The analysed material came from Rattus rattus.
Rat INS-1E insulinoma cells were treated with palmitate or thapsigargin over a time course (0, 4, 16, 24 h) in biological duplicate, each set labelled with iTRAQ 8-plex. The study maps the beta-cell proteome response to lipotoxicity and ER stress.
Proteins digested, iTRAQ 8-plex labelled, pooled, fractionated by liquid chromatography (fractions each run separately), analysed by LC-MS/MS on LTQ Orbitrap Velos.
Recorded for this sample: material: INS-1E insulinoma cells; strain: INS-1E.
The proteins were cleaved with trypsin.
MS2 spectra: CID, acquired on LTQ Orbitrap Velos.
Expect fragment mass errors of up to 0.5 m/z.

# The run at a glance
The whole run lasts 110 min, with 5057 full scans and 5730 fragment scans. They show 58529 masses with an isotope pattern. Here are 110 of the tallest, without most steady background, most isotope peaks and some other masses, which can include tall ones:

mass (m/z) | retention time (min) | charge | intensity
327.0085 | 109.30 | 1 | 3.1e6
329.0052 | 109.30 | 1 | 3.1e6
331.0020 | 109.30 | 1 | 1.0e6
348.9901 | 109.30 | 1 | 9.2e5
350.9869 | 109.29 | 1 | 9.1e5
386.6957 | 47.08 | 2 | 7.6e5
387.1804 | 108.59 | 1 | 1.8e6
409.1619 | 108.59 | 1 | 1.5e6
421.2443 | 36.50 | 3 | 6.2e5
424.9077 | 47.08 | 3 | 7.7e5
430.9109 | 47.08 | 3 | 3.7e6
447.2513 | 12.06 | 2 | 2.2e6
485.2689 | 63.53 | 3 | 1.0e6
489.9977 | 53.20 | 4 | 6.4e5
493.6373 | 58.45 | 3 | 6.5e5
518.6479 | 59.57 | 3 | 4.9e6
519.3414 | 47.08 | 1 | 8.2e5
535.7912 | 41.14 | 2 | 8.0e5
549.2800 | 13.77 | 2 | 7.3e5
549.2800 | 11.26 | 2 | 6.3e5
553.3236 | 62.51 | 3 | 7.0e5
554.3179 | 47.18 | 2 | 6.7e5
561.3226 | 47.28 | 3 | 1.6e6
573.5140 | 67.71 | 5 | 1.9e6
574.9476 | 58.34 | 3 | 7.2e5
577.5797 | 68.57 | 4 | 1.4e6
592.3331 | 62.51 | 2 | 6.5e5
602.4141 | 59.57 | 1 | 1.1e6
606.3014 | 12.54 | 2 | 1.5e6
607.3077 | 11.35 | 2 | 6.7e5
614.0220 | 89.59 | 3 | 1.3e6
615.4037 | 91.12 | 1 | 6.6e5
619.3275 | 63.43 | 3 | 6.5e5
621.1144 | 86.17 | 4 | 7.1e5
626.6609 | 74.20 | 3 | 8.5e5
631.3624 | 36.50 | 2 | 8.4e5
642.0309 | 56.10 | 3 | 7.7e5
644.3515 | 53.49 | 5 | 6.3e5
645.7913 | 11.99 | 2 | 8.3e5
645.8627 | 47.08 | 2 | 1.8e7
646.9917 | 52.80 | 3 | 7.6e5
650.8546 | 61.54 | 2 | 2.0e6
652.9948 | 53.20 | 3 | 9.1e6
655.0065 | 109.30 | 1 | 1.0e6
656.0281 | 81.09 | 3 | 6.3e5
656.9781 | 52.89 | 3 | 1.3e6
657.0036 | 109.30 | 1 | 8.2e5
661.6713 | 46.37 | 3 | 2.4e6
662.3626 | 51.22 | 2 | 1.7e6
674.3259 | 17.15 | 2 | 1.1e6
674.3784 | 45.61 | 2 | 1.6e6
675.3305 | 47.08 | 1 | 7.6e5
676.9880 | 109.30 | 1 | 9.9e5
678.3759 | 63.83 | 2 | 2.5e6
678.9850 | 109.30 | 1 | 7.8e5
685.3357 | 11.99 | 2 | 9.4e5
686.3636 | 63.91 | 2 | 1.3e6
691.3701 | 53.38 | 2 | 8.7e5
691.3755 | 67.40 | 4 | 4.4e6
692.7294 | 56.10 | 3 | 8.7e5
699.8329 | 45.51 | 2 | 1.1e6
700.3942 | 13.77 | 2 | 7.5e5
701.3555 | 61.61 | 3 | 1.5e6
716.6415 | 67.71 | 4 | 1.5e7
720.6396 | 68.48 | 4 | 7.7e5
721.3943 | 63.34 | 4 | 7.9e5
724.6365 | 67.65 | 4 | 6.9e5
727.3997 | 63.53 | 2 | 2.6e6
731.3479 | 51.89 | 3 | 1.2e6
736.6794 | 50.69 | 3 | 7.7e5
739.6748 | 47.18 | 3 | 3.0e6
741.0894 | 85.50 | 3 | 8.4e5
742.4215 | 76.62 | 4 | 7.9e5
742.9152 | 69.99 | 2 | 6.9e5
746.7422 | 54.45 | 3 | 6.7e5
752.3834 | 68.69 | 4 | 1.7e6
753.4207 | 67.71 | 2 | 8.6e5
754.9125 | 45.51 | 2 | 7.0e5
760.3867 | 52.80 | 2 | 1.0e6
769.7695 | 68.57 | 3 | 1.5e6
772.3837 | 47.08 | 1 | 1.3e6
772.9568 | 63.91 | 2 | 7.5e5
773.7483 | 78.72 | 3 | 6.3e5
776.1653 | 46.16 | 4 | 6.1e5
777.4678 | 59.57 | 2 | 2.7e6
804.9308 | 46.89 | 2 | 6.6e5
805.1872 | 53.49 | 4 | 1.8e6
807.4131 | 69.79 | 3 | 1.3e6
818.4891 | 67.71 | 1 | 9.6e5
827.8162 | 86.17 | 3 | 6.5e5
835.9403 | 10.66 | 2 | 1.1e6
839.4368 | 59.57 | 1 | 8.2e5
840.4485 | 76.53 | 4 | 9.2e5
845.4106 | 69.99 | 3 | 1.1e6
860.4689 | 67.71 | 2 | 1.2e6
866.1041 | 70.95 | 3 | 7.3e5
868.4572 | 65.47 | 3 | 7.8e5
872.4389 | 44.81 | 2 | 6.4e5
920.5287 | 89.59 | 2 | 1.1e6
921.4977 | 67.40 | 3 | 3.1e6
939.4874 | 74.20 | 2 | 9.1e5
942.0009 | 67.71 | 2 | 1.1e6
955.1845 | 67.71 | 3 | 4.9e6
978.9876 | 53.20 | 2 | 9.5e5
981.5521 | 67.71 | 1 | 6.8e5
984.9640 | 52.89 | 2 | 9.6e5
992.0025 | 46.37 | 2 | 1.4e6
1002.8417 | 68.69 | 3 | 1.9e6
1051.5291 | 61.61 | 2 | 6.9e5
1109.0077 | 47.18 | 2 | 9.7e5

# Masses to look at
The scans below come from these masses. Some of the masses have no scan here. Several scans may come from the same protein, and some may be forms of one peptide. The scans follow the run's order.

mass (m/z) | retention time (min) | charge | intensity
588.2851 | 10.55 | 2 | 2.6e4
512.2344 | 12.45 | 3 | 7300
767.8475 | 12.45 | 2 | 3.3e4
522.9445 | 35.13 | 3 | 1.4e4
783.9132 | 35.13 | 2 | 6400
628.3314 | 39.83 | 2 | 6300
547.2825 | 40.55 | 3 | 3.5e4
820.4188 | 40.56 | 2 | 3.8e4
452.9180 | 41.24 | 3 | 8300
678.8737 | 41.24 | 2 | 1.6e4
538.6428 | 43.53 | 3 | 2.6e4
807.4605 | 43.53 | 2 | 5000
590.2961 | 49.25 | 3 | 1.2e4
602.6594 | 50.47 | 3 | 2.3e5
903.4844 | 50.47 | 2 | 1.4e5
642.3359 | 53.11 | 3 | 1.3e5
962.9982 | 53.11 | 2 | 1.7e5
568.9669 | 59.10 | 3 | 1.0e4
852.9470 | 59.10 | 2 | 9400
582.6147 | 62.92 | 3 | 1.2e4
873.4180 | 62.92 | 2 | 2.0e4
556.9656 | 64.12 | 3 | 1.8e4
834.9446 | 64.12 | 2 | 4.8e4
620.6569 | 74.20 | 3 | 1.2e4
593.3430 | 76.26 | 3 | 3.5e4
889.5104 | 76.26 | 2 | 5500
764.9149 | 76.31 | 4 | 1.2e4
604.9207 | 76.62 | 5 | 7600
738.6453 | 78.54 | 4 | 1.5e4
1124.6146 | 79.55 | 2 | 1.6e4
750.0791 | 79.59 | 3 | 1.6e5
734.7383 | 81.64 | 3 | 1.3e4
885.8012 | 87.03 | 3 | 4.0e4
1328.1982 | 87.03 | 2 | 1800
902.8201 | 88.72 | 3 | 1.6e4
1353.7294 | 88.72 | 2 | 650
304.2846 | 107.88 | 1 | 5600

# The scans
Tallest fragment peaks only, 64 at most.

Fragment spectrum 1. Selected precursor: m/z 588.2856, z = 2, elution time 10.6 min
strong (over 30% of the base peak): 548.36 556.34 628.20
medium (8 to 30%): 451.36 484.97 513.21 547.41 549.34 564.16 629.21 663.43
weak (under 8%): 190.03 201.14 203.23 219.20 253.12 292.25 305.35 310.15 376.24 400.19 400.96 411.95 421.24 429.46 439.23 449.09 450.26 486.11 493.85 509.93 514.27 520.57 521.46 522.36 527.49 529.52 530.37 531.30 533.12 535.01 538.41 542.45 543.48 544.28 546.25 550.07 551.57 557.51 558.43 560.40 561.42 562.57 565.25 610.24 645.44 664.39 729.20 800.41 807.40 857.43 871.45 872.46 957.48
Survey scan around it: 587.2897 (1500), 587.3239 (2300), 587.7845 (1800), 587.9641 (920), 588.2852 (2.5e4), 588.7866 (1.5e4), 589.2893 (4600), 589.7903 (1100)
Explained peaks: 451.36 is y1 +K[+304.2054], 548.36 is y2 +P, 663.43 is y3 +D, 800.41 is y4 +H, 400.96 is y4^2, 857.43 is y5 +G, 429.46 is y5^2, 493.85 is y6^2 +E, 513.21 is b4, 628.20 is b5 +D, 530.37 is y2-H2O, 484.97 is y6-H2O^2, 610.24 is b5-H2O, 514.27 is b4 M+1, 549.34 is y2 M+1, 629.21 is b5 M+1, 664.39 is y3 M+1
Hits:
1. [+42.0106]-M[+15.9949]EGHDPK[+304.2054]	0.99
Source protein: Heterogeneous nuclear ribonucleoprotein A3-like (LOC120096281, A0ABK0LMP4, Rattus norvegicus)

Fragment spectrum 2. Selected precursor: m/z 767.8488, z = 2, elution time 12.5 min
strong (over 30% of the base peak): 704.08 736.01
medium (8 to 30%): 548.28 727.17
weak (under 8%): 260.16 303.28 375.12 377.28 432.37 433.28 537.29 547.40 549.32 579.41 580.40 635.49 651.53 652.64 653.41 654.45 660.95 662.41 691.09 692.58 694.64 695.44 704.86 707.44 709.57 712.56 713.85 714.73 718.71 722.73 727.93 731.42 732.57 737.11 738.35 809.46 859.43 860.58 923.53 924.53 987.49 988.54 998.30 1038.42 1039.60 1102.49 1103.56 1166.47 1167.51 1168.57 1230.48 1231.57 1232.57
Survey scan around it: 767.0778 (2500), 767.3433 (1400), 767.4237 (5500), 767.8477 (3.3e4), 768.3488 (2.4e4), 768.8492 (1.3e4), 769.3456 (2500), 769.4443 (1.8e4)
Explained peaks: 303.28 is y2 +QR, 987.49 is y7, 1102.49 is y8 +D, 433.28 is b1 +[+304.2054]-Q, 548.28 is b2 +D, 695.44 is b3 +F, 549.32 is b2 M+1, 988.54 is y7 M+1
Hits:
1. [+304.2054]-QDFNM[+15.9949]M[+15.9949]EQR	0.90
Source protein: Gamma-adducin (Add3, Q62847, Rattus norvegicus)

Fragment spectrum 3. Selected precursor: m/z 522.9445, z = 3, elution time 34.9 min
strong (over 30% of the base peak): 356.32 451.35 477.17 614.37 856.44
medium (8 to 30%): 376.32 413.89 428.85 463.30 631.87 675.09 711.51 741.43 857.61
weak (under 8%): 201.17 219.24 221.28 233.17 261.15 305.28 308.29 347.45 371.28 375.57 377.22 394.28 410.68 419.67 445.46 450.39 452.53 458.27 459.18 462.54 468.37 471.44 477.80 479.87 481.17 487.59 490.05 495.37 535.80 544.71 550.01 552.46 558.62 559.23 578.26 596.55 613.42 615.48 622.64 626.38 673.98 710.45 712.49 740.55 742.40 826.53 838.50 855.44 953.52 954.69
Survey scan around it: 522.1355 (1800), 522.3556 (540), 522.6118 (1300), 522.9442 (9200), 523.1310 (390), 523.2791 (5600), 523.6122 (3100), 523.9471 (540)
Explained peaks: 451.35 is y1 +K[+304.2054], 614.37 is y2 +Y, 711.51 is y3 +P, 356.32 is y3^2, 826.53 is y4 +D, 413.89 is y4^2, 471.44 is y5^2 +D, 376.32 is b1 +[+304.2054]-A, 463.30 is b2 +S, 626.38 is b3 +Y, 741.43 is b4 +D, 856.44 is b5 +D, 428.85 is b5^2, 953.52 is b6 +P, 477.17 is b6^2, 377.22 is b1 M+1, 452.53 is y1 M+1, 615.48 is y2 M+1, 712.49 is y3 M+1, 742.40 is b4 M+1, 857.61 is b5 M+1, 954.69 is b6 M+1
Hits:
1. [+304.2054]-ASYDDPYK[+304.2054]	0.99
Source protein: RNA-binding protein 14 (Rbm14, M0R9Q1, Rattus norvegicus)

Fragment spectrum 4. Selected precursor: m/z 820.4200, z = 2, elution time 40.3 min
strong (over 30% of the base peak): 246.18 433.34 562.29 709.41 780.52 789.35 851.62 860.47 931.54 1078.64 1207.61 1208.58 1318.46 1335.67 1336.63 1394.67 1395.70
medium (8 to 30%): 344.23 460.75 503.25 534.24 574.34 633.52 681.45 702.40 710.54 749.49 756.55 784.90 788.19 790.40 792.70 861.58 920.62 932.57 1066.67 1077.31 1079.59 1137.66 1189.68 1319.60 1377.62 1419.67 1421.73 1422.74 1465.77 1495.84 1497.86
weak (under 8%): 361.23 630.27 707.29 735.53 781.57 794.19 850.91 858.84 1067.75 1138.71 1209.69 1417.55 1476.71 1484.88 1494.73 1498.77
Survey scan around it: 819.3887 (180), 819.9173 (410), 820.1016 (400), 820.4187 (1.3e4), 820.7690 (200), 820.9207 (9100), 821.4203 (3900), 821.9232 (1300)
Explained peaks: 246.18 is y2 +AR, 361.23 is y3 +D, 503.25 is y5 +AA, 574.34 is y6 +A, 702.40 is y7 +Q, 789.35 is y8 +S, 860.47 is y9 +A, 931.54 is y10 +A, 1078.64 is y11 +F, 1207.61 is y12 +E, 433.34 is b1 +[+304.2054]-Q, 562.29 is b2 +E, 709.41 is b3 +F, 780.52 is b4 +A, 851.62 is b5 +A, 1066.67 is b7 +SQ, 1137.66 is b8 +A, 1394.67 is b11 +AAD, 1465.77 is b12 +A, 344.23 is y3-NH3, 1189.68 is y12-H2O, 920.62 is b6-H2O, 1377.62 is b11-NH3, 534.24 is a2, 681.45 is a3, 710.54 is b3 M+1, 781.57 is b4 M+1, 790.40 is y8 M+1, 861.58 is y9 M+1, 932.57 is y10 M+1, 1067.75 is b7 M+1, 1079.59 is y11 M+1, 1138.71 is b8 M+1, 1395.70 is b11 M+1
Hits:
1. [+304.2054]-QEFAASQAAADAR	0.99
Source protein: Mitochondrial import inner membrane translocase subunit TIM16 (Magmas-ps1, Q6EIX2, Rattus norvegicus)

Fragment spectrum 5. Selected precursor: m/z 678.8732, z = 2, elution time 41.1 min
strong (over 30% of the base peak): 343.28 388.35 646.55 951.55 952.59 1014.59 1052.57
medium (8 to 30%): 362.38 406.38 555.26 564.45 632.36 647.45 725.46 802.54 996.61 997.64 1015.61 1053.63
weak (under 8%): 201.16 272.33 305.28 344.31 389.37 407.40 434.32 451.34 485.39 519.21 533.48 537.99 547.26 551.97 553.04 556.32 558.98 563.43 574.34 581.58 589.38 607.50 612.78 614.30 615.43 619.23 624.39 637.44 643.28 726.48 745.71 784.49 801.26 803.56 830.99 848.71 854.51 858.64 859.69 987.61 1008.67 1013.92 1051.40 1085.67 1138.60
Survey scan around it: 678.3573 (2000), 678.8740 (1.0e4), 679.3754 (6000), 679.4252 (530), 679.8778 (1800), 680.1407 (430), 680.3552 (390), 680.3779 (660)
Explained peaks: 272.33 is y2 +PR, 343.28 is y3 +A, 555.26 is y5 +PD, 725.46 is y7 +GL, 854.51 is y8 +E, 951.55 is y9 +P, 406.38 is b1 +[+304.2054]-T, 632.36 is b3 +PE, 802.54 is b5 +GL, 1014.59 is b7 +PD, 1085.67 is b8 +A, 485.39 is b2-H2O, 784.49 is b5-H2O, 996.61 is b7-H2O, 407.40 is b1 M+1, 556.32 is y5 M+1, 726.48 is y7 M+1, 803.56 is b5 M+1, 952.59 is y9 M+1, 997.64 is b7-H2O M+1, 1015.61 is b7 M+1
Hits:
1. [+304.2054]-TPEGLPDAPR	0.99
Source protein: Sortilin-related receptor (Sorl1, P0DSP1, Rattus norvegicus)

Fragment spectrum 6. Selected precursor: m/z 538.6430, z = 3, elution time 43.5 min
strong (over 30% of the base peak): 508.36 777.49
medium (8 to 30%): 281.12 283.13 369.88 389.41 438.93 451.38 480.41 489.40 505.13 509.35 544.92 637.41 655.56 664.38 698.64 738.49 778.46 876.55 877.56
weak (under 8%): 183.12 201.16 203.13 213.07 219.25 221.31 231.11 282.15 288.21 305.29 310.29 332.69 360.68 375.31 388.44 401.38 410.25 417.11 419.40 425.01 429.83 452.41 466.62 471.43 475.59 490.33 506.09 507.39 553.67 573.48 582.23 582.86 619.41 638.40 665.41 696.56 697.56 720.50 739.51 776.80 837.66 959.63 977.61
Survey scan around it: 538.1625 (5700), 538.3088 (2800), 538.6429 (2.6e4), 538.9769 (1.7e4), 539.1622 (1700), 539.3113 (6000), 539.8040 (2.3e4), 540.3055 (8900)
Explained peaks: 451.38 is y1 +K[+304.2054], 508.36 is y2 +G, 637.41 is y3 +E, 738.49 is y4 +T, 369.88 is y4^2, 419.40 is y5^2 +V, 664.38 is b3 +[+304.2054]-TEE, 777.49 is b4 +I, 389.41 is b4^2, 876.55 is b5 +V, 438.93 is b5^2, 977.61 is b6 +T, 489.40 is b6^2, 619.41 is y3-H2O, 959.63 is b6-H2O, 480.41 is b6-H2O^2, 544.92 is b7-H2O^2, 507.39 is a2, 452.41 is y1 M+1, 509.35 is y2 M+1, 638.40 is y3 M+1, 665.41 is b3 M+1, 739.51 is y4 M+1, 778.46 is b4 M+1, 877.56 is b5 M+1
Hits:
1. [+304.2054]-TEEIVTEGK[+304.2054]	0.99
Source protein: Acyl-coenzyme A diphosphatase NUDT19 (Nudt19, Q6AYD9, Rattus norvegicus)

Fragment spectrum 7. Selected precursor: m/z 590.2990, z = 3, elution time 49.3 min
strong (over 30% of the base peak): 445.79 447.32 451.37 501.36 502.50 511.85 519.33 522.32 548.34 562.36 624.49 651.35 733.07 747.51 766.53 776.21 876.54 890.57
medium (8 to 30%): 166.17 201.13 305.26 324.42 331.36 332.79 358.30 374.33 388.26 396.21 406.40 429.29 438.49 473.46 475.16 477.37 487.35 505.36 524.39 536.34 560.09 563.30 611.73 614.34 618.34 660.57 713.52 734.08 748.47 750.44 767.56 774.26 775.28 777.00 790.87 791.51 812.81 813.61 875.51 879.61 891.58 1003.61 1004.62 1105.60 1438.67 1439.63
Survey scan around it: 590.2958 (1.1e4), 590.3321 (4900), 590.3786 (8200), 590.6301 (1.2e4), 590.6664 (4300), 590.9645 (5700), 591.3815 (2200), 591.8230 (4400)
Explained peaks: 331.36 is y2 +RR, 166.17 is y2^2, 332.79 is y4^2 +W[+31.9898]D, 447.32 is y7^2 +GGD, 511.85 is y8^2 +E, 505.36 is b2 +[+304.2054]-SL, 618.34 is b3 +I, 747.51 is b4 +E, 876.54 is b5 +E, 1105.60 is b8 +GGD, 1438.67 is b10 +W[+31.9898]D, 429.29 is y3-NH3, 487.35 is b2-H2O, 477.37 is a2, 748.47 is b4 M+1, 1439.63 is b10 M+1
Hits:
1. [+304.2054]-SLIEEGGDW[+31.9898]DRR	0.90
Source protein: 26S proteasome non-ATPase regulatory subunit 6 (Psmd6, Q6PCT9, Rattus norvegicus)

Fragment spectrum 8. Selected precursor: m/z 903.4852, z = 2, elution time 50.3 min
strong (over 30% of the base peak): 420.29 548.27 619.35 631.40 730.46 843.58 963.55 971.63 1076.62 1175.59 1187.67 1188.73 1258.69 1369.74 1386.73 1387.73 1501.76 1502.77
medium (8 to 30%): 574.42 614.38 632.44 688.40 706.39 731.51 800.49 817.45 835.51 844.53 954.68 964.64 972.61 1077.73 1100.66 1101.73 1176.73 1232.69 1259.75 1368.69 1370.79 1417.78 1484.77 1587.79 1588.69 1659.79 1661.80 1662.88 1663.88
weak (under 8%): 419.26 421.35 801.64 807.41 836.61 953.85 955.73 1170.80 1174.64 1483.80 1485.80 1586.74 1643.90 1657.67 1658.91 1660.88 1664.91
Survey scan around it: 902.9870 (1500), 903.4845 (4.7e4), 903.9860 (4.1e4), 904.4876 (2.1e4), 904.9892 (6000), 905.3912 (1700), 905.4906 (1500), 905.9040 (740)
Explained peaks: 574.42 is y5, 631.40 is y6 +G, 730.46 is y7 +V, 843.58 is y8 +L, 971.63 is y9 +Q, 1100.66 is y10 +E, 1187.67 is y11 +S, 1258.69 is y12 +A, 1386.73 is y13 +Q, 420.29 is b1 +[+304.2054]-D, 548.27 is b2 +Q, 619.35 is b3 +A, 706.39 is b4 +S, 835.51 is b5 +E, 963.55 is b6 +Q, 1076.62 is b7 +L, 1175.59 is b8 +V, 1232.69 is b9 +G, 1417.78 is b11 +GQ, 614.38 is y6-NH3, 954.68 is y9-NH3, 1170.80 is y11-NH3, 1368.69 is y13-H2O, 1369.74 is y13-NH3, 688.40 is b4-H2O, 817.45 is b5-H2O, 807.41 is a5, 421.35 is b1 M+1, 632.44 is y6 M+1, 731.51 is y7 M+1, 836.61 is b5 M+1, 844.53 is y8 M+1, 955.73 is y9-NH3 M+1, 964.64 is b6 M+1, 972.61 is y9 M+1, 1077.73 is b7 M+1, 1101.73 is y10 M+1, 1176.73 is b8 M+1, 1188.73 is y11 M+1, 1259.75 is y12 M+1, 1370.79 is y13-NH3 M+1, 1387.73 is y13 M+1
Hits:
1. [+304.2054]-DQASEQLVGGQLTR	0.99
Source protein: Mannosyl-oligosaccharide glucosidase (Mogs, O88941, Rattus norvegicus)

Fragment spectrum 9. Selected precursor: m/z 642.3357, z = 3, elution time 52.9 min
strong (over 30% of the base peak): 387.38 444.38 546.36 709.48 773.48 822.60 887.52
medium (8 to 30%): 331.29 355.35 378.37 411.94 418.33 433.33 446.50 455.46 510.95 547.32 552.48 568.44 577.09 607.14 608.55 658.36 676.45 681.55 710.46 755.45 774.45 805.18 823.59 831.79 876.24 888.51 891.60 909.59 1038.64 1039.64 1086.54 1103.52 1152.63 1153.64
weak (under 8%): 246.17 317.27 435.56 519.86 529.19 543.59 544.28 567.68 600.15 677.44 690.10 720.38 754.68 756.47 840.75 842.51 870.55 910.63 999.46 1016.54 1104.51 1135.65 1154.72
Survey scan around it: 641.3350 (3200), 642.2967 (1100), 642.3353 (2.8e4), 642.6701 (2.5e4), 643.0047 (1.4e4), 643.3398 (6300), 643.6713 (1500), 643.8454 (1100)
Explained peaks: 246.17 is y2 +AR, 317.27 is y3 +A, 418.33 is y4 +T, 547.32 is y5 +E, 676.45 is y6 +E, 773.48 is y7 +P, 387.38 is y7^2, 887.52 is y8 +N, 444.38 is y8^2, 1016.54 is y9 +E, 1103.52 is y10 +S, 552.48 is y10^2, 433.33 is b1 +[+304.2054]-Q, 546.36 is b2 +I, 709.48 is b3 +Y, 822.60 is b4 +L, 411.94 is b4^2, 909.59 is b5 +S, 455.46 is b5^2, 1038.64 is b6 +E, 519.86 is b6^2, 1152.63 is b7 +N, 577.09 is b7^2, 690.10 is b9^2 +PE, 754.68 is b10^2 +E, 805.18 is b11^2 +T, 840.75 is b12^2 +A, 876.24 is b13^2 +A, 658.36 is y6-H2O, 755.45 is y7-H2O, 378.37 is y7-H2O^2, 999.46 is y9-NH3, 1086.54 is y10-NH3, 891.60 is b5-H2O, 1135.65 is b7-NH3, 677.44 is y6 M+1, 710.46 is b3 M+1, 756.47 is y7-H2O M+1, 774.45 is y7 M+1, 823.59 is b4 M+1, 888.51 is y8 M+1, 910.63 is b5 M+1, 1039.64 is b6 M+1, 1104.51 is y10 M+1, 1153.64 is b7 M+1
Hits:
1. [+304.2054]-QIYLSENPEETAAR	0.99
Source protein: Adaptor protein, phosphotyrosine interacting with PH domain and leucine zipper 1 (Appl1, A0ABK0M7T7, Rattus norvegicus)

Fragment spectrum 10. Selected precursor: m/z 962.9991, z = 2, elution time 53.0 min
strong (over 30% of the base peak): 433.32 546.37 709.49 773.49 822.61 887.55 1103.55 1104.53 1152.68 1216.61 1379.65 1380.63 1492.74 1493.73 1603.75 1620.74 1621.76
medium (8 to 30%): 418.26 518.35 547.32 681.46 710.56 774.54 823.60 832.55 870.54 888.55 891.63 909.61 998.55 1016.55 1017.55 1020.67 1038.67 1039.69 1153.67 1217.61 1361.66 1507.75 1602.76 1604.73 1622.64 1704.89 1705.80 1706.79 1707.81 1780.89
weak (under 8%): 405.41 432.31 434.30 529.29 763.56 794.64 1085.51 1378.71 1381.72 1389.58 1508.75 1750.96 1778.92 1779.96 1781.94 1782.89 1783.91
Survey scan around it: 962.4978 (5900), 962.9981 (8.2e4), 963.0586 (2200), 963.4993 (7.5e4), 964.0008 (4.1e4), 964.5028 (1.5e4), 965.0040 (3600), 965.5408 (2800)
Same neutral mass as scan 9, at another charge and at about the same time. Shared peaks include scan 9's b6, b7, y4, y5, y7, y8, y9 and y10.
Explained peaks: 418.26 is y4, 547.32 is y5 +E, 773.49 is y7 +PE, 887.55 is y8 +N, 1016.55 is y9 +E, 1103.55 is y10 +S, 1216.61 is y11 +L, 1379.65 is y12 +Y, 1492.74 is y13 +I, 433.32 is b1 +[+304.2054]-Q, 546.37 is b2 +I, 709.49 is b3 +Y, 822.61 is b4 +L, 909.61 is b5 +S, 1038.67 is b6 +E, 1152.68 is b7 +N, 1378.71 is b9 +PE, 1507.75 is b10 +E, 1750.96 is b13 +TAA, 870.54 is y8-NH3, 998.55 is y9-H2O, 1085.51 is y10-H2O, 891.63 is b5-H2O, 1020.67 is b6-H2O, 405.41 is a1, 518.35 is a2, 681.46 is a3, 794.64 is a4, 1361.66 is y12-H2O or b9-NH3, 434.30 is b1 M+1, 710.56 is b3 M+1, 774.54 is y7 M+1, 823.60 is b4 M+1, 888.55 is y8 M+1, 1017.55 is y9 M+1, 1039.69 is b6 M+1, 1104.53 is y10 M+1, 1153.67 is b7 M+1, 1217.61 is y11 M+1, 1380.63 is y12 M+1, 1493.73 is y13 M+1, 1508.75 is b10 M+1
Hits:
1. [+304.2054]-QIYLSENPEETAAR	0.99
Source protein: Adaptor protein, phosphotyrosine interacting with PH domain and leucine zipper 1 (Appl1, A0ABK0M7T7, Rattus norvegicus)

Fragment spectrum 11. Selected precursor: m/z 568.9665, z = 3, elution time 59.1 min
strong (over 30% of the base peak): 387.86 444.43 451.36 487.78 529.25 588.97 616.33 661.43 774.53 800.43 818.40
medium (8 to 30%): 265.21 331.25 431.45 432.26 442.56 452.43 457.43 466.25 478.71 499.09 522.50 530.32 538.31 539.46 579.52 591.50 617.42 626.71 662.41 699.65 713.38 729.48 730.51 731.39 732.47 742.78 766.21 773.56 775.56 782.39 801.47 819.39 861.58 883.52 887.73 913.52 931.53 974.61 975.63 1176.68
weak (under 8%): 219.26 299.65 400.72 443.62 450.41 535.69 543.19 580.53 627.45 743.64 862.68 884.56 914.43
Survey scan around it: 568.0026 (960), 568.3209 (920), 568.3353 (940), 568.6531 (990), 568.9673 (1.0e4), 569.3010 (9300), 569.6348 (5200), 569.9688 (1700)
Explained peaks: 432.26 is y3 +PC[+57.0215]R, 529.25 is y4 +P, 265.21 is y4^2, 616.33 is y5 +S, 731.39 is y6 +D, 818.40 is y7 +S, 931.53 is y8 +L, 466.25 is y8^2, 579.52 is y10^2 +LL, 661.43 is b3 +[+304.2054]-ENL, 774.53 is b4 +L, 387.86 is b4^2, 887.73 is b5 +L, 444.43 is b5^2, 974.61 is b6 +S, 487.78 is b6^2, 1176.68 is b8 +DS, 588.97 is b8^2, 766.21 is b11^2 +PPC[+57.0215], 713.38 is y6-H2O, 400.72 is y7-H2O^2, 457.43 is y8-H2O^2, 627.45 is y11-H2O^2, 617.42 is y5 M+1, 662.41 is b3 M+1, 775.56 is b4 M+1, 819.39 is y7 M+1, 975.63 is b6 M+1
Hits:
1. [+304.2054]-ENLLLSDSPPC[+57.0215]R	0.99
Source protein: Rho-associated protein kinase 2 (Rock2, Q62868, Rattus norvegicus)

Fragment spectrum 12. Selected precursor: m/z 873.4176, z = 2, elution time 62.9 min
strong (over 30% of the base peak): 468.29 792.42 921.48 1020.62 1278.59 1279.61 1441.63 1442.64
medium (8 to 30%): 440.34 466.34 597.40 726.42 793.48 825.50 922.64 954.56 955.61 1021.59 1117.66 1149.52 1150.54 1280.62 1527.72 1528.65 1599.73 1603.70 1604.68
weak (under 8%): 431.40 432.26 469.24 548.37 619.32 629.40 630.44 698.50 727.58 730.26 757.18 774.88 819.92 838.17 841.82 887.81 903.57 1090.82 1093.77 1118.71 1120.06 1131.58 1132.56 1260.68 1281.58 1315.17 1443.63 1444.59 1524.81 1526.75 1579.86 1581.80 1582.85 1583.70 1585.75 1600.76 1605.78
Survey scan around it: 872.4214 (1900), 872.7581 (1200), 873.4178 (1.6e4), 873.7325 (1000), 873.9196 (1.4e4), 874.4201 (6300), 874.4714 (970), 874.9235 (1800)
Explained peaks: 466.34 is y3 +YQR, 629.40 is y4 +Y, 792.42 is y5 +Y, 921.48 is y6 +E, 1020.62 is y7 +V, 1149.52 is y8 +E, 1278.59 is y9 +E, 468.29 is b1 +[+304.2054]-Y, 597.40 is b2 +E, 726.42 is b3 +E, 825.50 is b4 +V, 954.56 is b5 +E, 1117.66 is b6 +Y, 903.57 is y6-H2O, 1131.58 is y8-H2O, 1260.68 is y9-H2O, 440.34 is a1, 698.50 is a3, 469.24 is b1 M+1, 727.58 is b3 M+1, 793.48 is y5 M+1, 922.64 is y6 M+1, 955.61 is b5 M+1, 1021.59 is y7 M+1, 1118.71 is b6 M+1, 1150.54 is y8 M+1, 1279.61 is y9 M+1
Hits:
1. [+304.2054]-YEEVEYYYQR	0.99
Source protein: Kinesin light chain 1 (Klc1, P37285, Rattus norvegicus)

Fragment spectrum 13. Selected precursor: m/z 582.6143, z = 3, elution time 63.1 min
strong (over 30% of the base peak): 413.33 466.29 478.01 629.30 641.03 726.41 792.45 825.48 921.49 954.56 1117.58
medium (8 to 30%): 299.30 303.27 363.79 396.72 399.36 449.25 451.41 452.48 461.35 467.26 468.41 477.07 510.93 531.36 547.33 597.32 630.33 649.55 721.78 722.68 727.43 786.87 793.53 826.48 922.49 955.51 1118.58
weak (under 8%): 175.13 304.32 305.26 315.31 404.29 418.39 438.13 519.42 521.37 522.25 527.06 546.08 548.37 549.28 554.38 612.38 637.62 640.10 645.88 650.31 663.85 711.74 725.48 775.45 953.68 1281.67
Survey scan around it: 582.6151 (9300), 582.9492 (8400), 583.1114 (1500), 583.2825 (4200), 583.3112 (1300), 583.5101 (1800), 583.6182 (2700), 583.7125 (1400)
The same neutral mass as scan 12, in a different charge state and at about the same time. Recurring here: scan 12's b3, b4, b5, b6, y3, y4, y5 and y6.
Explained peaks: 175.13 is y1 +R, 303.27 is y2 +Q, 466.29 is y3 +Y, 629.30 is y4 +Y, 315.31 is y4^2, 792.45 is y5 +Y, 396.72 is y5^2, 921.49 is y6 +E, 461.35 is y6^2, 510.93 is y7^2 +V, 640.10 is y9^2 +EE, 468.41 is b1 +[+304.2054]-Y, 597.32 is b2 +E, 299.30 is b2^2, 726.41 is b3 +E, 363.79 is b3^2, 825.48 is b4 +V, 413.33 is b4^2, 954.56 is b5 +E, 478.01 is b5^2, 1117.58 is b6 +Y, 641.03 is b7^2 +Y, 722.68 is b8^2 +Y, 449.25 is y3-NH3, 612.38 is y4-NH3, 775.45 is y5-NH3, 467.26 is y3 M+1, 630.33 is y4 M+1, 727.43 is b3 M+1, 793.53 is y5 M+1, 826.48 is b4 M+1, 922.49 is y6 M+1, 955.51 is b5 M+1, 1118.58 is b6 M+1
Hits:
1. [+304.2054]-YEEVEYYYQR	0.99
Source protein: Kinesin light chain 1 (Klc1, P37285, Rattus norvegicus)

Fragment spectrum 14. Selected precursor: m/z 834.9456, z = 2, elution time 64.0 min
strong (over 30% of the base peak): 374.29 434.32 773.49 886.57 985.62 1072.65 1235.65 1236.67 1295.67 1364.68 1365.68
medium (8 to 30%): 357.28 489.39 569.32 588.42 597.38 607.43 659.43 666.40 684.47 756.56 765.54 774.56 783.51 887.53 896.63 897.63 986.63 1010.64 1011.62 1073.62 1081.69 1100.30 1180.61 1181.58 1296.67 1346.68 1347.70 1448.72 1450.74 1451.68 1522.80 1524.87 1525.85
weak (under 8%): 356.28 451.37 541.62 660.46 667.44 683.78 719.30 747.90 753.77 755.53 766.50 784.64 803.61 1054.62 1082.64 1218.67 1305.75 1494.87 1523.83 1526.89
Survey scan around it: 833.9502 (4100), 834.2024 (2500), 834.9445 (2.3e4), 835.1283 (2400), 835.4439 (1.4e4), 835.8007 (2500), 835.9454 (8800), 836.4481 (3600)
Explained peaks: 374.29 is y3 +QAR, 489.39 is y4 +D, 588.42 is y5 +V, 659.43 is y6 +A, 773.49 is y7 +N, 886.57 is y8 +L, 985.62 is y9 +V, 1072.65 is y10 +S, 1235.65 is y11 +Y, 434.32 is b1 +[+304.2054]-E, 597.38 is b2 +Y, 684.47 is b3 +S, 783.51 is b4 +V, 896.63 is b5 +L, 1010.64 is b6 +N, 1081.69 is b7 +A, 1180.61 is b8 +V, 1295.67 is b9 +D, 1494.87 is b11 +QA, 356.28 is y3-H2O, 357.28 is y3-NH3, 1054.62 is y10-H2O, 1218.67 is y11-NH3, 666.40 is b3-H2O, 765.54 is b4-H2O, 569.32 is a2, 660.46 is y6 M+1, 774.56 is y7 M+1, 784.64 is b4 M+1, 887.53 is y8 M+1, 897.63 is b5 M+1, 986.63 is y9 M+1, 1011.62 is b6 M+1, 1073.62 is y10 M+1, 1082.64 is b7 M+1, 1181.58 is b8 M+1, 1236.67 is y11 M+1, 1296.67 is b9 M+1
Hits:
1. [+304.2054]-EYSVLNAVDQAR	0.99
Source protein: Utrophin (Utrn, G3V7L1, Rattus norvegicus)

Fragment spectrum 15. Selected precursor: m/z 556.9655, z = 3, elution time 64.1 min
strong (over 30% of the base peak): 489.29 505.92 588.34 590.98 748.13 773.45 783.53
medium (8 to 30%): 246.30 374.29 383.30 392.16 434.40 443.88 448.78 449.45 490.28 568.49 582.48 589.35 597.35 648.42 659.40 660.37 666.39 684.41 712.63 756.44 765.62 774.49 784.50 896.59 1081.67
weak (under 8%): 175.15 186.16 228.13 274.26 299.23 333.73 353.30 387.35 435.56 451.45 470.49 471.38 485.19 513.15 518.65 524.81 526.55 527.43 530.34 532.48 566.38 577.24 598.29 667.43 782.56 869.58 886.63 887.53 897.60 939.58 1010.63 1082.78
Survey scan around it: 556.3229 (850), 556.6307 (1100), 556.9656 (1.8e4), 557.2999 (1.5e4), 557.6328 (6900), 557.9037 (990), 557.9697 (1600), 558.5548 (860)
The same neutral mass as scan 14, at another charge and at about the same time. The peaks in common include that scan's b6, b7, y3, y4, y5, y6, y7 and y8.
Explained peaks: 175.15 is y1 +R, 246.30 is y2 +A, 374.29 is y3 +Q, 489.29 is y4 +D, 588.34 is y5 +V, 659.40 is y6 +A, 773.45 is y7 +N, 387.35 is y7^2, 886.63 is y8 +L, 443.88 is y8^2, 434.40 is b1 +[+304.2054]-E, 597.35 is b2 +Y, 684.41 is b3 +S, 783.53 is b4 +V, 896.59 is b5 +L, 448.78 is b5^2, 1010.63 is b6 +N, 505.92 is b6^2, 1081.67 is b7 +A, 590.98 is b8^2 +V, 648.42 is b9^2 +D, 712.63 is b10^2 +Q, 748.13 is b11^2 +A, 228.13 is y2-H2O, 756.44 is y7-NH3, 666.39 is b3-H2O, 532.48 is b7-H2O^2, 435.56 is b1 M+1, 490.28 is y4 M+1, 589.35 is y5 M+1, 598.29 is b2 M+1, 660.37 is y6 M+1, 667.43 is b3-H2O M+1, 774.49 is y7 M+1, 784.50 is b4 M+1, 887.53 is y8 M+1, 897.60 is b5 M+1, 1082.78 is b7 M+1
Hits:
1. [+304.2054]-EYSVLNAVDQAR	0.99
Source protein: Utrophin (Utrn, G3V7L1, Rattus norvegicus)

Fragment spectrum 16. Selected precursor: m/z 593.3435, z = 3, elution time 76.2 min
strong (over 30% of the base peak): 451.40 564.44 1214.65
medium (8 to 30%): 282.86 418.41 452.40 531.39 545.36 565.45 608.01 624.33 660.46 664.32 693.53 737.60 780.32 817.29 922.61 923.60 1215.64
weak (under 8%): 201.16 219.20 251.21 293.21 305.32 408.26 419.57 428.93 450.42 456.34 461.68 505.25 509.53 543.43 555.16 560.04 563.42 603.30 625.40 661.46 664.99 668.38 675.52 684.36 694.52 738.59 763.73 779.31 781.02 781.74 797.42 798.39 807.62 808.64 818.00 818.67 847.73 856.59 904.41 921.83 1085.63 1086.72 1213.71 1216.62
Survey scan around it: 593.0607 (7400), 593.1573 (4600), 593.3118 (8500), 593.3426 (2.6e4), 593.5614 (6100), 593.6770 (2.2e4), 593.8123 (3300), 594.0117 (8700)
Explained peaks: 451.40 is y1 +K[+304.2054], 564.44 is y2 +I, 282.86 is y2^2, 693.53 is y3 +E, 856.59 is y4 +Y, 428.93 is y4^2, 560.04 is y6^2 +FD, 624.33 is y7^2 +E, 418.41 is b1 +[+304.2054]-I, 531.39 is b2 +L, 660.46 is b3 +E, 807.62 is b4 +F, 922.61 is b5 +D, 1085.63 is b6 +Y, 543.43 is b6^2, 1214.65 is b7 +E, 608.01 is b7^2, 664.32 is b8^2 +I, 675.52 is y3-H2O, 419.57 is b1 M+1, 452.40 is y1 M+1, 565.45 is y2 M+1, 661.46 is b3 M+1, 694.52 is y3 M+1, 808.64 is b4 M+1, 923.60 is b5 M+1, 1086.72 is b6 M+1, 1215.64 is b7 M+1
Hits:
1. [+304.2054]-ILEFDYEIK[+304.2054]	0.99
Source protein: Sister chromatid cohesion protein DCC1 (Dscc1, A0ABK0LJZ0, Rattus norvegicus)

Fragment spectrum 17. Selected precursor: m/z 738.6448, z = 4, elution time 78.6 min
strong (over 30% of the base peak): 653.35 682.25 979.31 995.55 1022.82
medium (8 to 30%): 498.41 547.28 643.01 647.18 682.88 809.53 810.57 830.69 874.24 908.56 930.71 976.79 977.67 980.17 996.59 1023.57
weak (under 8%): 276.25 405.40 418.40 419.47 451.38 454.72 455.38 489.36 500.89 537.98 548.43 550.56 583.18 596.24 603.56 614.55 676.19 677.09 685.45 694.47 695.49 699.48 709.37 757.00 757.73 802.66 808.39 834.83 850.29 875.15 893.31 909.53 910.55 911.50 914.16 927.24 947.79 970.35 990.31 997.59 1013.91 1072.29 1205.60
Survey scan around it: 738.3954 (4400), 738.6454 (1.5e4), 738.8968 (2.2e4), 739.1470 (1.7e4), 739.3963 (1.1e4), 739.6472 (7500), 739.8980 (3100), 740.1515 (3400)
Explained peaks: 276.25 is y2 +TR, 643.01 is y8^2, 757.00 is y10^2 +DI, 830.69 is y11^2 +M[+15.9949], 874.24 is y12^2 +S, 930.71 is y13^2 +L, 979.31 is y14^2 +P, 653.35 is y14^3, 1022.82 is y15^2 +S, 682.25 is y15^3, 1072.29 is y16^2 +V, 418.40 is b1 +[+304.2054]-L, 547.28 is b2 +E, 694.47 is b3 +F, 809.53 is b4 +D, 908.56 is b5 +V, 995.55 is b6 +S, 498.41 is b6^2, 1205.60 is b8 +PL, 927.24 is b14^2, 976.79 is b15^2 +V, 977.67 is b6-H2O, 647.18 is b9^2 or y14-H2O^3, 548.43 is b2 M+1, 695.49 is b3 M+1, 810.57 is b4 M+1, 909.53 is b5 M+1, 996.59 is b6 M+1
Hits:
1. [+304.2054]-LEFDVSPLSM[+15.9949]DIGQVYK[+304.2054]ETR	0.99
Source protein: L-aminoadipate-semialdehyde dehydrogenase-phosphopantetheinyl transferase (Aasdhppt, B2RYJ4, Rattus norvegicus)

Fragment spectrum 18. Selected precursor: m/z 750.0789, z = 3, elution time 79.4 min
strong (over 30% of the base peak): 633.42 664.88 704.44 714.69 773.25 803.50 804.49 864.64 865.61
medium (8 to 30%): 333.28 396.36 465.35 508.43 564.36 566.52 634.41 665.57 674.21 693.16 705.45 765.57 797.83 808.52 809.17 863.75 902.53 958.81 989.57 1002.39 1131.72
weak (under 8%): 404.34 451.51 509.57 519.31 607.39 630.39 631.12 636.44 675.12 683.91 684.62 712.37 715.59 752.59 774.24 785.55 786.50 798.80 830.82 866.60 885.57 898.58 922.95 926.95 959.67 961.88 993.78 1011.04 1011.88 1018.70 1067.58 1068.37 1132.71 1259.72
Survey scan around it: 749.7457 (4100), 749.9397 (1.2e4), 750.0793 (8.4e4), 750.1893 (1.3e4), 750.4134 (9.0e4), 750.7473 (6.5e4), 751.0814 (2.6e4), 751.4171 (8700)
Explained peaks: 333.28 is y3 +SAR, 404.34 is y4 +A, 519.31 is y5 +D, 633.42 is y6 +N, 704.44 is y7 +A, 803.50 is y8 +V, 902.53 is y9 +V, 989.57 is y10 +S, 693.16 is y14^2, 863.75 is y17^2 +LEV, 636.44 is b3 +[+304.2054]-FAL, 765.57 is b4 +E, 864.64 is b5 +V, 1018.70 is b7 +PG, 1131.72 is b8 +L, 566.52 is b8^2, 1259.72 is b9 +Q, 630.39 is b9^2, 674.21 is b10^2 +S, 773.25 is b12^2 +VV, 808.52 is b13^2 +A, 958.81 is b16^2 +NDA, 1002.39 is b17^2 +S, 785.55 is y8-H2O, 786.50 is y8-NH3, 885.57 is y9-NH3, 683.91 is y14-H2O^2, 664.88 is b10-H2O^2, 714.69 is b11-H2O^2, 634.41 is y6 M+1, 705.45 is y7 M+1, 804.49 is y8 M+1, 1132.71 is b8 M+1
Hits:
1. [+304.2054]-FALEVPGLQSVVANDASAR	0.99
Source protein: tRNA (guanine(26)-N(2))-dimethyltransferase (Trmt1, A0A140UHW6, Rattus norvegicus)

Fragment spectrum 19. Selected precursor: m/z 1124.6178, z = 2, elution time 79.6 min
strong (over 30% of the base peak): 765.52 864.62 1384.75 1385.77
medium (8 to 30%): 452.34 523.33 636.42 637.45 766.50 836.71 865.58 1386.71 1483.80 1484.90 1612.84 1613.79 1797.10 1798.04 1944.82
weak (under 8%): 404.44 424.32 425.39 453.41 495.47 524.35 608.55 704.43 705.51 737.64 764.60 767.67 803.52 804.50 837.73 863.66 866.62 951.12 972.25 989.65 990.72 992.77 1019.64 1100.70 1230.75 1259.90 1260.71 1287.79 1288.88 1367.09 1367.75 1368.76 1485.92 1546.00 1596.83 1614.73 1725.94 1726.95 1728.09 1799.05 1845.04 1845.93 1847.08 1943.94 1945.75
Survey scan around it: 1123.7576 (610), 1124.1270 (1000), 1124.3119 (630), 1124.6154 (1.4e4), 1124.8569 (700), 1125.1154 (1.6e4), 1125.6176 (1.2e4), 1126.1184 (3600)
Same neutral mass as scan 18, in a different charge state and at about the same time. The peaks in common include scan 18's b4, b5, b9, y4, y7, y8, y10 and y17^2.
Explained peaks: 404.44 is y4, 704.43 is y7 +AND, 803.52 is y8 +V, 989.65 is y10 +SV, 1230.75 is y12 +LQ, 1287.79 is y13 +G, 1384.75 is y14 +P, 1483.80 is y15 +V, 1612.84 is y16 +E, 1725.94 is y17 +L, 863.66 is y17^2, 1797.10 is y18 +A, 452.34 is b1 +[+304.2054]-F, 523.33 is b2 +A, 636.42 is b3 +L, 765.52 is b4 +E, 864.62 is b5 +V, 1259.90 is b9, 1845.04 is b15, 1100.70 is y11-NH3, 1367.75 is y14-NH3, 424.32 is a1, 608.55 is a3, 737.64 is a4, 453.41 is b1 M+1, 524.35 is b2 M+1, 766.50 is b4 M+1, 804.50 is y8 M+1, 865.58 is b5 M+1, 1260.71 is b9 M+1, 1288.88 is y13 M+1, 1385.77 is y14 M+1, 1798.04 is y18 M+1, 1845.93 is b15 M+1
Hits:
1. [+304.2054]-FALEVPGLQSVVANDASAR	0.99
Source protein: tRNA (guanine(26)-N(2))-dimethyltransferase (Trmt1, A0A140UHW6, Rattus norvegicus)

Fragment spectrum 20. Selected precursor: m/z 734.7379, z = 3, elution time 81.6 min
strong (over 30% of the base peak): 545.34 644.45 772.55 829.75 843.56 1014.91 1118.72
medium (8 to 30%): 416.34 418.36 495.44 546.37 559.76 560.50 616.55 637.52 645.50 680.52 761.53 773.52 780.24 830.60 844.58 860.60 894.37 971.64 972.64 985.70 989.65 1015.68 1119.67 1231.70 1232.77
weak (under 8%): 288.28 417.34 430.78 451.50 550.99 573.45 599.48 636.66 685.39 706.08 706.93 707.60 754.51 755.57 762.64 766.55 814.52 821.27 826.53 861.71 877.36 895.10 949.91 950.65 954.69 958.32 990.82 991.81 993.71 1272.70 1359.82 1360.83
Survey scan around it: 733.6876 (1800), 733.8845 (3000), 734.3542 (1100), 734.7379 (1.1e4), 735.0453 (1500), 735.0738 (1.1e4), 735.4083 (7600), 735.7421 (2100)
Explained peaks: 288.28 is y2 +LR, 416.34 is y3 +Q, 545.34 is y4 +E, 644.45 is y5 +V, 772.55 is y6 +Q, 843.56 is y7 +A, 971.64 is y8 +Q, 418.36 is b1 +[+304.2054]-L, 761.53 is b4 +QSQ, 860.60 is b5 +V, 989.65 is b6 +E, 495.44 is b6^2, 1118.72 is b7 +E, 1231.70 is b8 +L, 616.55 is b8^2, 1359.82 is b9 +Q, 680.52 is b9^2, 780.24 is b11^2 +AQ, 829.75 is b12^2 +V, 894.37 is b13^2 +E, 958.32 is b14^2 +Q, 1014.91 is b15^2 +L, 754.51 is y6-H2O, 755.57 is y6-NH3, 826.53 is y7-NH3, 706.93 is b10-H2O^2, 417.34 is y3 M+1, 645.50 is y5 M+1, 762.64 is b4 M+1, 773.52 is y6 M+1, 844.58 is y7 M+1, 861.71 is b5 M+1, 990.82 is b6 M+1, 1119.67 is b7 M+1, 1232.77 is b8 M+1
Hits:
1. [+304.2054]-LQSQVEELQAQVEQLR	0.99
Source protein: Similar to paraneoplastic antigen (Predicted) (Cdr2l, A6HKM0, Rattus norvegicus)

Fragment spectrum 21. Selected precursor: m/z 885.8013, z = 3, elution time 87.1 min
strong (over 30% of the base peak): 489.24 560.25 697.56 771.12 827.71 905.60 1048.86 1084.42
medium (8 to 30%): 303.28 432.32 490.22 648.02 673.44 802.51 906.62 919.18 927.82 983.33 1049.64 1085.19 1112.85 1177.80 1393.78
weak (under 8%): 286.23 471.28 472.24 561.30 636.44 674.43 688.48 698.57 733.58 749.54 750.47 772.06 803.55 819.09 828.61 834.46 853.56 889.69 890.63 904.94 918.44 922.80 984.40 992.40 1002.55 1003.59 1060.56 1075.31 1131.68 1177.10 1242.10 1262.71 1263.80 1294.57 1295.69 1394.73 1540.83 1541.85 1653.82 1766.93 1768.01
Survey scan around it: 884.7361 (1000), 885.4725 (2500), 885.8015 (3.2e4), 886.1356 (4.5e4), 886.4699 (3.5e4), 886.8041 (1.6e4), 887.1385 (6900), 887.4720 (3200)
Explained peaks: 303.28 is y2 +QR, 432.32 is y3 +E, 489.24 is y4 +G, 560.25 is y5 +A, 673.44 is y6 +L, 802.51 is y7 +E, 1262.71 is y11, 733.58 is b4, 834.46 is b5 +T, 905.60 is b6 +A, 1131.68 is b8 +PE, 648.02 is b9^2 +Y, 1393.78 is b10 +V, 697.56 is b10^2, 1540.83 is b11 +F, 771.12 is b11^2, 1766.93 is b13 +LI, 927.82 is b14^2 +S, 1048.86 is b16^2 +EL, 1084.42 is b17^2 +A, 1112.85 is b18^2 +G, 1177.10 is b19^2 +E, 286.23 is y2-NH3, 471.28 is y4-H2O, 688.48 is b10-H2O^2, 983.33 is b15-H2O^2, 1075.31 is b17-H2O^2, 827.71 is b12^2 or y14^2, 490.22 is y4 M+1, 561.30 is y5 M+1, 674.43 is y6 M+1, 803.55 is y7 M+1, 906.62 is b6 M+1, 1263.80 is y11 M+1, 1394.73 is b10 M+1, 1541.85 is b11 M+1, 1768.01 is b13 M+1
Hits:
1. [+304.2054]-SNQVTAPEYVFLISELAGEQR	0.99
Source protein: Protein strawberry notch homolog 1 (Sbno1, Q5BJL5, Rattus norvegicus)

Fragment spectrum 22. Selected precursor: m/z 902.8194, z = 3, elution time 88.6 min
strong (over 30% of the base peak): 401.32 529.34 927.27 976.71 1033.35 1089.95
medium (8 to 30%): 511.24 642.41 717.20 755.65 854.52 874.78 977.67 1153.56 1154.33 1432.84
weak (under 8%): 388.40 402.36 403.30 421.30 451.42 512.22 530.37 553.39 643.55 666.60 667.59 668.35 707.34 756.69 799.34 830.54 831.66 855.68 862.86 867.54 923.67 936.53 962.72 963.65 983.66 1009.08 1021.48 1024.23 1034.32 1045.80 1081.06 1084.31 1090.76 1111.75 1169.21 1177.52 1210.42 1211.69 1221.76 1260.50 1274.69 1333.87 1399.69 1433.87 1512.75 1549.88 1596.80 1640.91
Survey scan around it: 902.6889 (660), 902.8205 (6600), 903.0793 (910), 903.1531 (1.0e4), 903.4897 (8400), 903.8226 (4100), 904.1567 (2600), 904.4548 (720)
Explained peaks: 401.32 is y3 +PER, 529.34 is y4 +Q, 642.41 is y5 +L, 755.65 is y6 +I, 854.52 is y7 +V, 983.66 is y8 +E, 1111.75 is y9 +Q, 1274.69 is y10 +Y, 553.39 is b2 +[+304.2054]-TF, 666.60 is b3 +L, 923.67 is b5 +PC[+57.0215], 1333.87 is b9, 1432.84 is b10 +V, 717.20 is b10^2, 927.27 is b13^2 +YQE, 976.71 is b14^2 +V, 1033.35 is b15^2 +I, 1089.95 is b16^2 +L, 1153.56 is b17^2 +Q, 511.24 is y4-H2O, 1024.23 is b15-H2O^2, 402.36 is y3 M+1, 530.37 is y4 M+1, 643.55 is y5 M+1, 756.69 is y6 M+1, 855.68 is y7 M+1, 1433.87 is b10 M+1
Hits:
1. [+304.2054]-TFLPC[+57.0215]PAELVYQEVILQPER	0.99
Source protein: StAR-related lipid transfer protein 3 (Stard3, A0A9K3Y7H2, Rattus norvegicus)

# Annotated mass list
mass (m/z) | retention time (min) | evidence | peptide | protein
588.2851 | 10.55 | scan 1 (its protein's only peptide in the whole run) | [+42.0106]-M[+15.9949]EGHDPK[+304.2054] | Heterogeneous nuclear ribonucleoprotein A3-like (A0ABK0LMP4) (rests on one peptide)
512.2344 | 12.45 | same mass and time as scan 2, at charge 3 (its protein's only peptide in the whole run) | [+304.2054]-QDFNM[+15.9949]M[+15.9949]EQR | Add3 (rests on one peptide)
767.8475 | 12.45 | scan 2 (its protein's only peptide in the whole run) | [+304.2054]-QDFNM[+15.9949]M[+15.9949]EQR | Add3 (rests on one peptide)
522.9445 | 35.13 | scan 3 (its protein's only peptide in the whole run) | [+304.2054]-ASYDDPYK[+304.2054] | Rbm14 (rests on one peptide)
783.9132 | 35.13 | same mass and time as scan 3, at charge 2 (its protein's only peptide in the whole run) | [+304.2054]-ASYDDPYK[+304.2054] | Rbm14 (rests on one peptide)
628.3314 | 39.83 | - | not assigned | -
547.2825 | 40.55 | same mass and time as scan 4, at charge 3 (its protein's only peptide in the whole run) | [+304.2054]-QEFAASQAAADAR | Magmas-ps1 (rests on one peptide)
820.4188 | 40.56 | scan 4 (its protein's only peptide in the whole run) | [+304.2054]-QEFAASQAAADAR | Magmas-ps1 (rests on one peptide)
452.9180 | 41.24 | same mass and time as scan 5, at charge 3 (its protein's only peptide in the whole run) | [+304.2054]-TPEGLPDAPR | Sorl1 (rests on one peptide)
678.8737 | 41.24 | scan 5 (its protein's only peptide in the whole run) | [+304.2054]-TPEGLPDAPR | Sorl1 (rests on one peptide)
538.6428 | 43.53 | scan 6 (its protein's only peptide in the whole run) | [+304.2054]-TEEIVTEGK[+304.2054] | Nudt19 (rests on one peptide)
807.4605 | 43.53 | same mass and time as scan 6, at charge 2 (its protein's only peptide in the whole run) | [+304.2054]-TEEIVTEGK[+304.2054] | Nudt19 (rests on one peptide)
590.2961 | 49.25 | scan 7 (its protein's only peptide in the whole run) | [+304.2054]-SLIEEGGDW[+31.9898]DRR | Psmd6 (rests on one peptide)
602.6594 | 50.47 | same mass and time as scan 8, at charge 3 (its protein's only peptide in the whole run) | [+304.2054]-DQASEQLVGGQLTR | Mogs (rests on one peptide)
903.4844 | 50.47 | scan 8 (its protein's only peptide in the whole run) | [+304.2054]-DQASEQLVGGQLTR | Mogs (rests on one peptide)
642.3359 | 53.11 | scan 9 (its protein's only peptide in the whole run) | [+304.2054]-QIYLSENPEETAAR | Appl1 (rests on one peptide)
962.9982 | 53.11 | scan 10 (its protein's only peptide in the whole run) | [+304.2054]-QIYLSENPEETAAR | Appl1 (rests on one peptide)
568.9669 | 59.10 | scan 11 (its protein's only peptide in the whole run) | [+304.2054]-ENLLLSDSPPC[+57.0215]R | Rock2 (rests on one peptide)
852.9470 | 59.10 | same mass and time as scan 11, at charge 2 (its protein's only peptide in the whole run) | [+304.2054]-ENLLLSDSPPC[+57.0215]R | Rock2 (rests on one peptide)
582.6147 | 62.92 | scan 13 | [+304.2054]-YEEVEYYYQR | Klc1
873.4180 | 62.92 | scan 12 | [+304.2054]-YEEVEYYYQR | Klc1
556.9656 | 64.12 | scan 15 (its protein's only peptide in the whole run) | [+304.2054]-EYSVLNAVDQAR | Utrn (rests on one peptide)
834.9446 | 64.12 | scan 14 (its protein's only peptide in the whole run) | [+304.2054]-EYSVLNAVDQAR | Utrn (rests on one peptide)
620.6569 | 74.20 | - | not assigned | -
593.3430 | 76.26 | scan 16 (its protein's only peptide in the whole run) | [+304.2054]-ILEFDYEIK[+304.2054] | Dscc1 (rests on one peptide)
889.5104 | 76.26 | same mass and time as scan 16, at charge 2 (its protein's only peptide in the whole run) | [+304.2054]-ILEFDYEIK[+304.2054] | Dscc1 (rests on one peptide)
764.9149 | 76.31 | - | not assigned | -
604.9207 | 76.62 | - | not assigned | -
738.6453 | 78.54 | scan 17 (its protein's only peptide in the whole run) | [+304.2054]-LEFDVSPLSM[+15.9949]DIGQVYK[+304.2054]ETR | Aasdhppt (rests on one peptide)
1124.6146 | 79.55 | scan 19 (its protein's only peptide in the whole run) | [+304.2054]-FALEVPGLQSVVANDASAR | Trmt1 (rests on one peptide)
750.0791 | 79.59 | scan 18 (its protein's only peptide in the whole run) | [+304.2054]-FALEVPGLQSVVANDASAR | Trmt1 (rests on one peptide)
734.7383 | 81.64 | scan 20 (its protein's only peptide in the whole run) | [+304.2054]-LQSQVEELQAQVEQLR | Cdr2l (rests on one peptide)
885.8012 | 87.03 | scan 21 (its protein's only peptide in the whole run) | [+304.2054]-SNQVTAPEYVFLISELAGEQR | Sbno1 (rests on one peptide)
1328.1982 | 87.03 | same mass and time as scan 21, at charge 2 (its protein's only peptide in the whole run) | [+304.2054]-SNQVTAPEYVFLISELAGEQR | Sbno1 (rests on one peptide)
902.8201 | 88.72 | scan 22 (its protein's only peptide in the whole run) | [+304.2054]-TFLPC[+57.0215]PAELVYQEVILQPER | Stard3 (rests on one peptide)
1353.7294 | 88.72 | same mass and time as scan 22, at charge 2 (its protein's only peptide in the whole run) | [+304.2054]-TFLPC[+57.0215]PAELVYQEVILQPER | Stard3 (rests on one peptide)
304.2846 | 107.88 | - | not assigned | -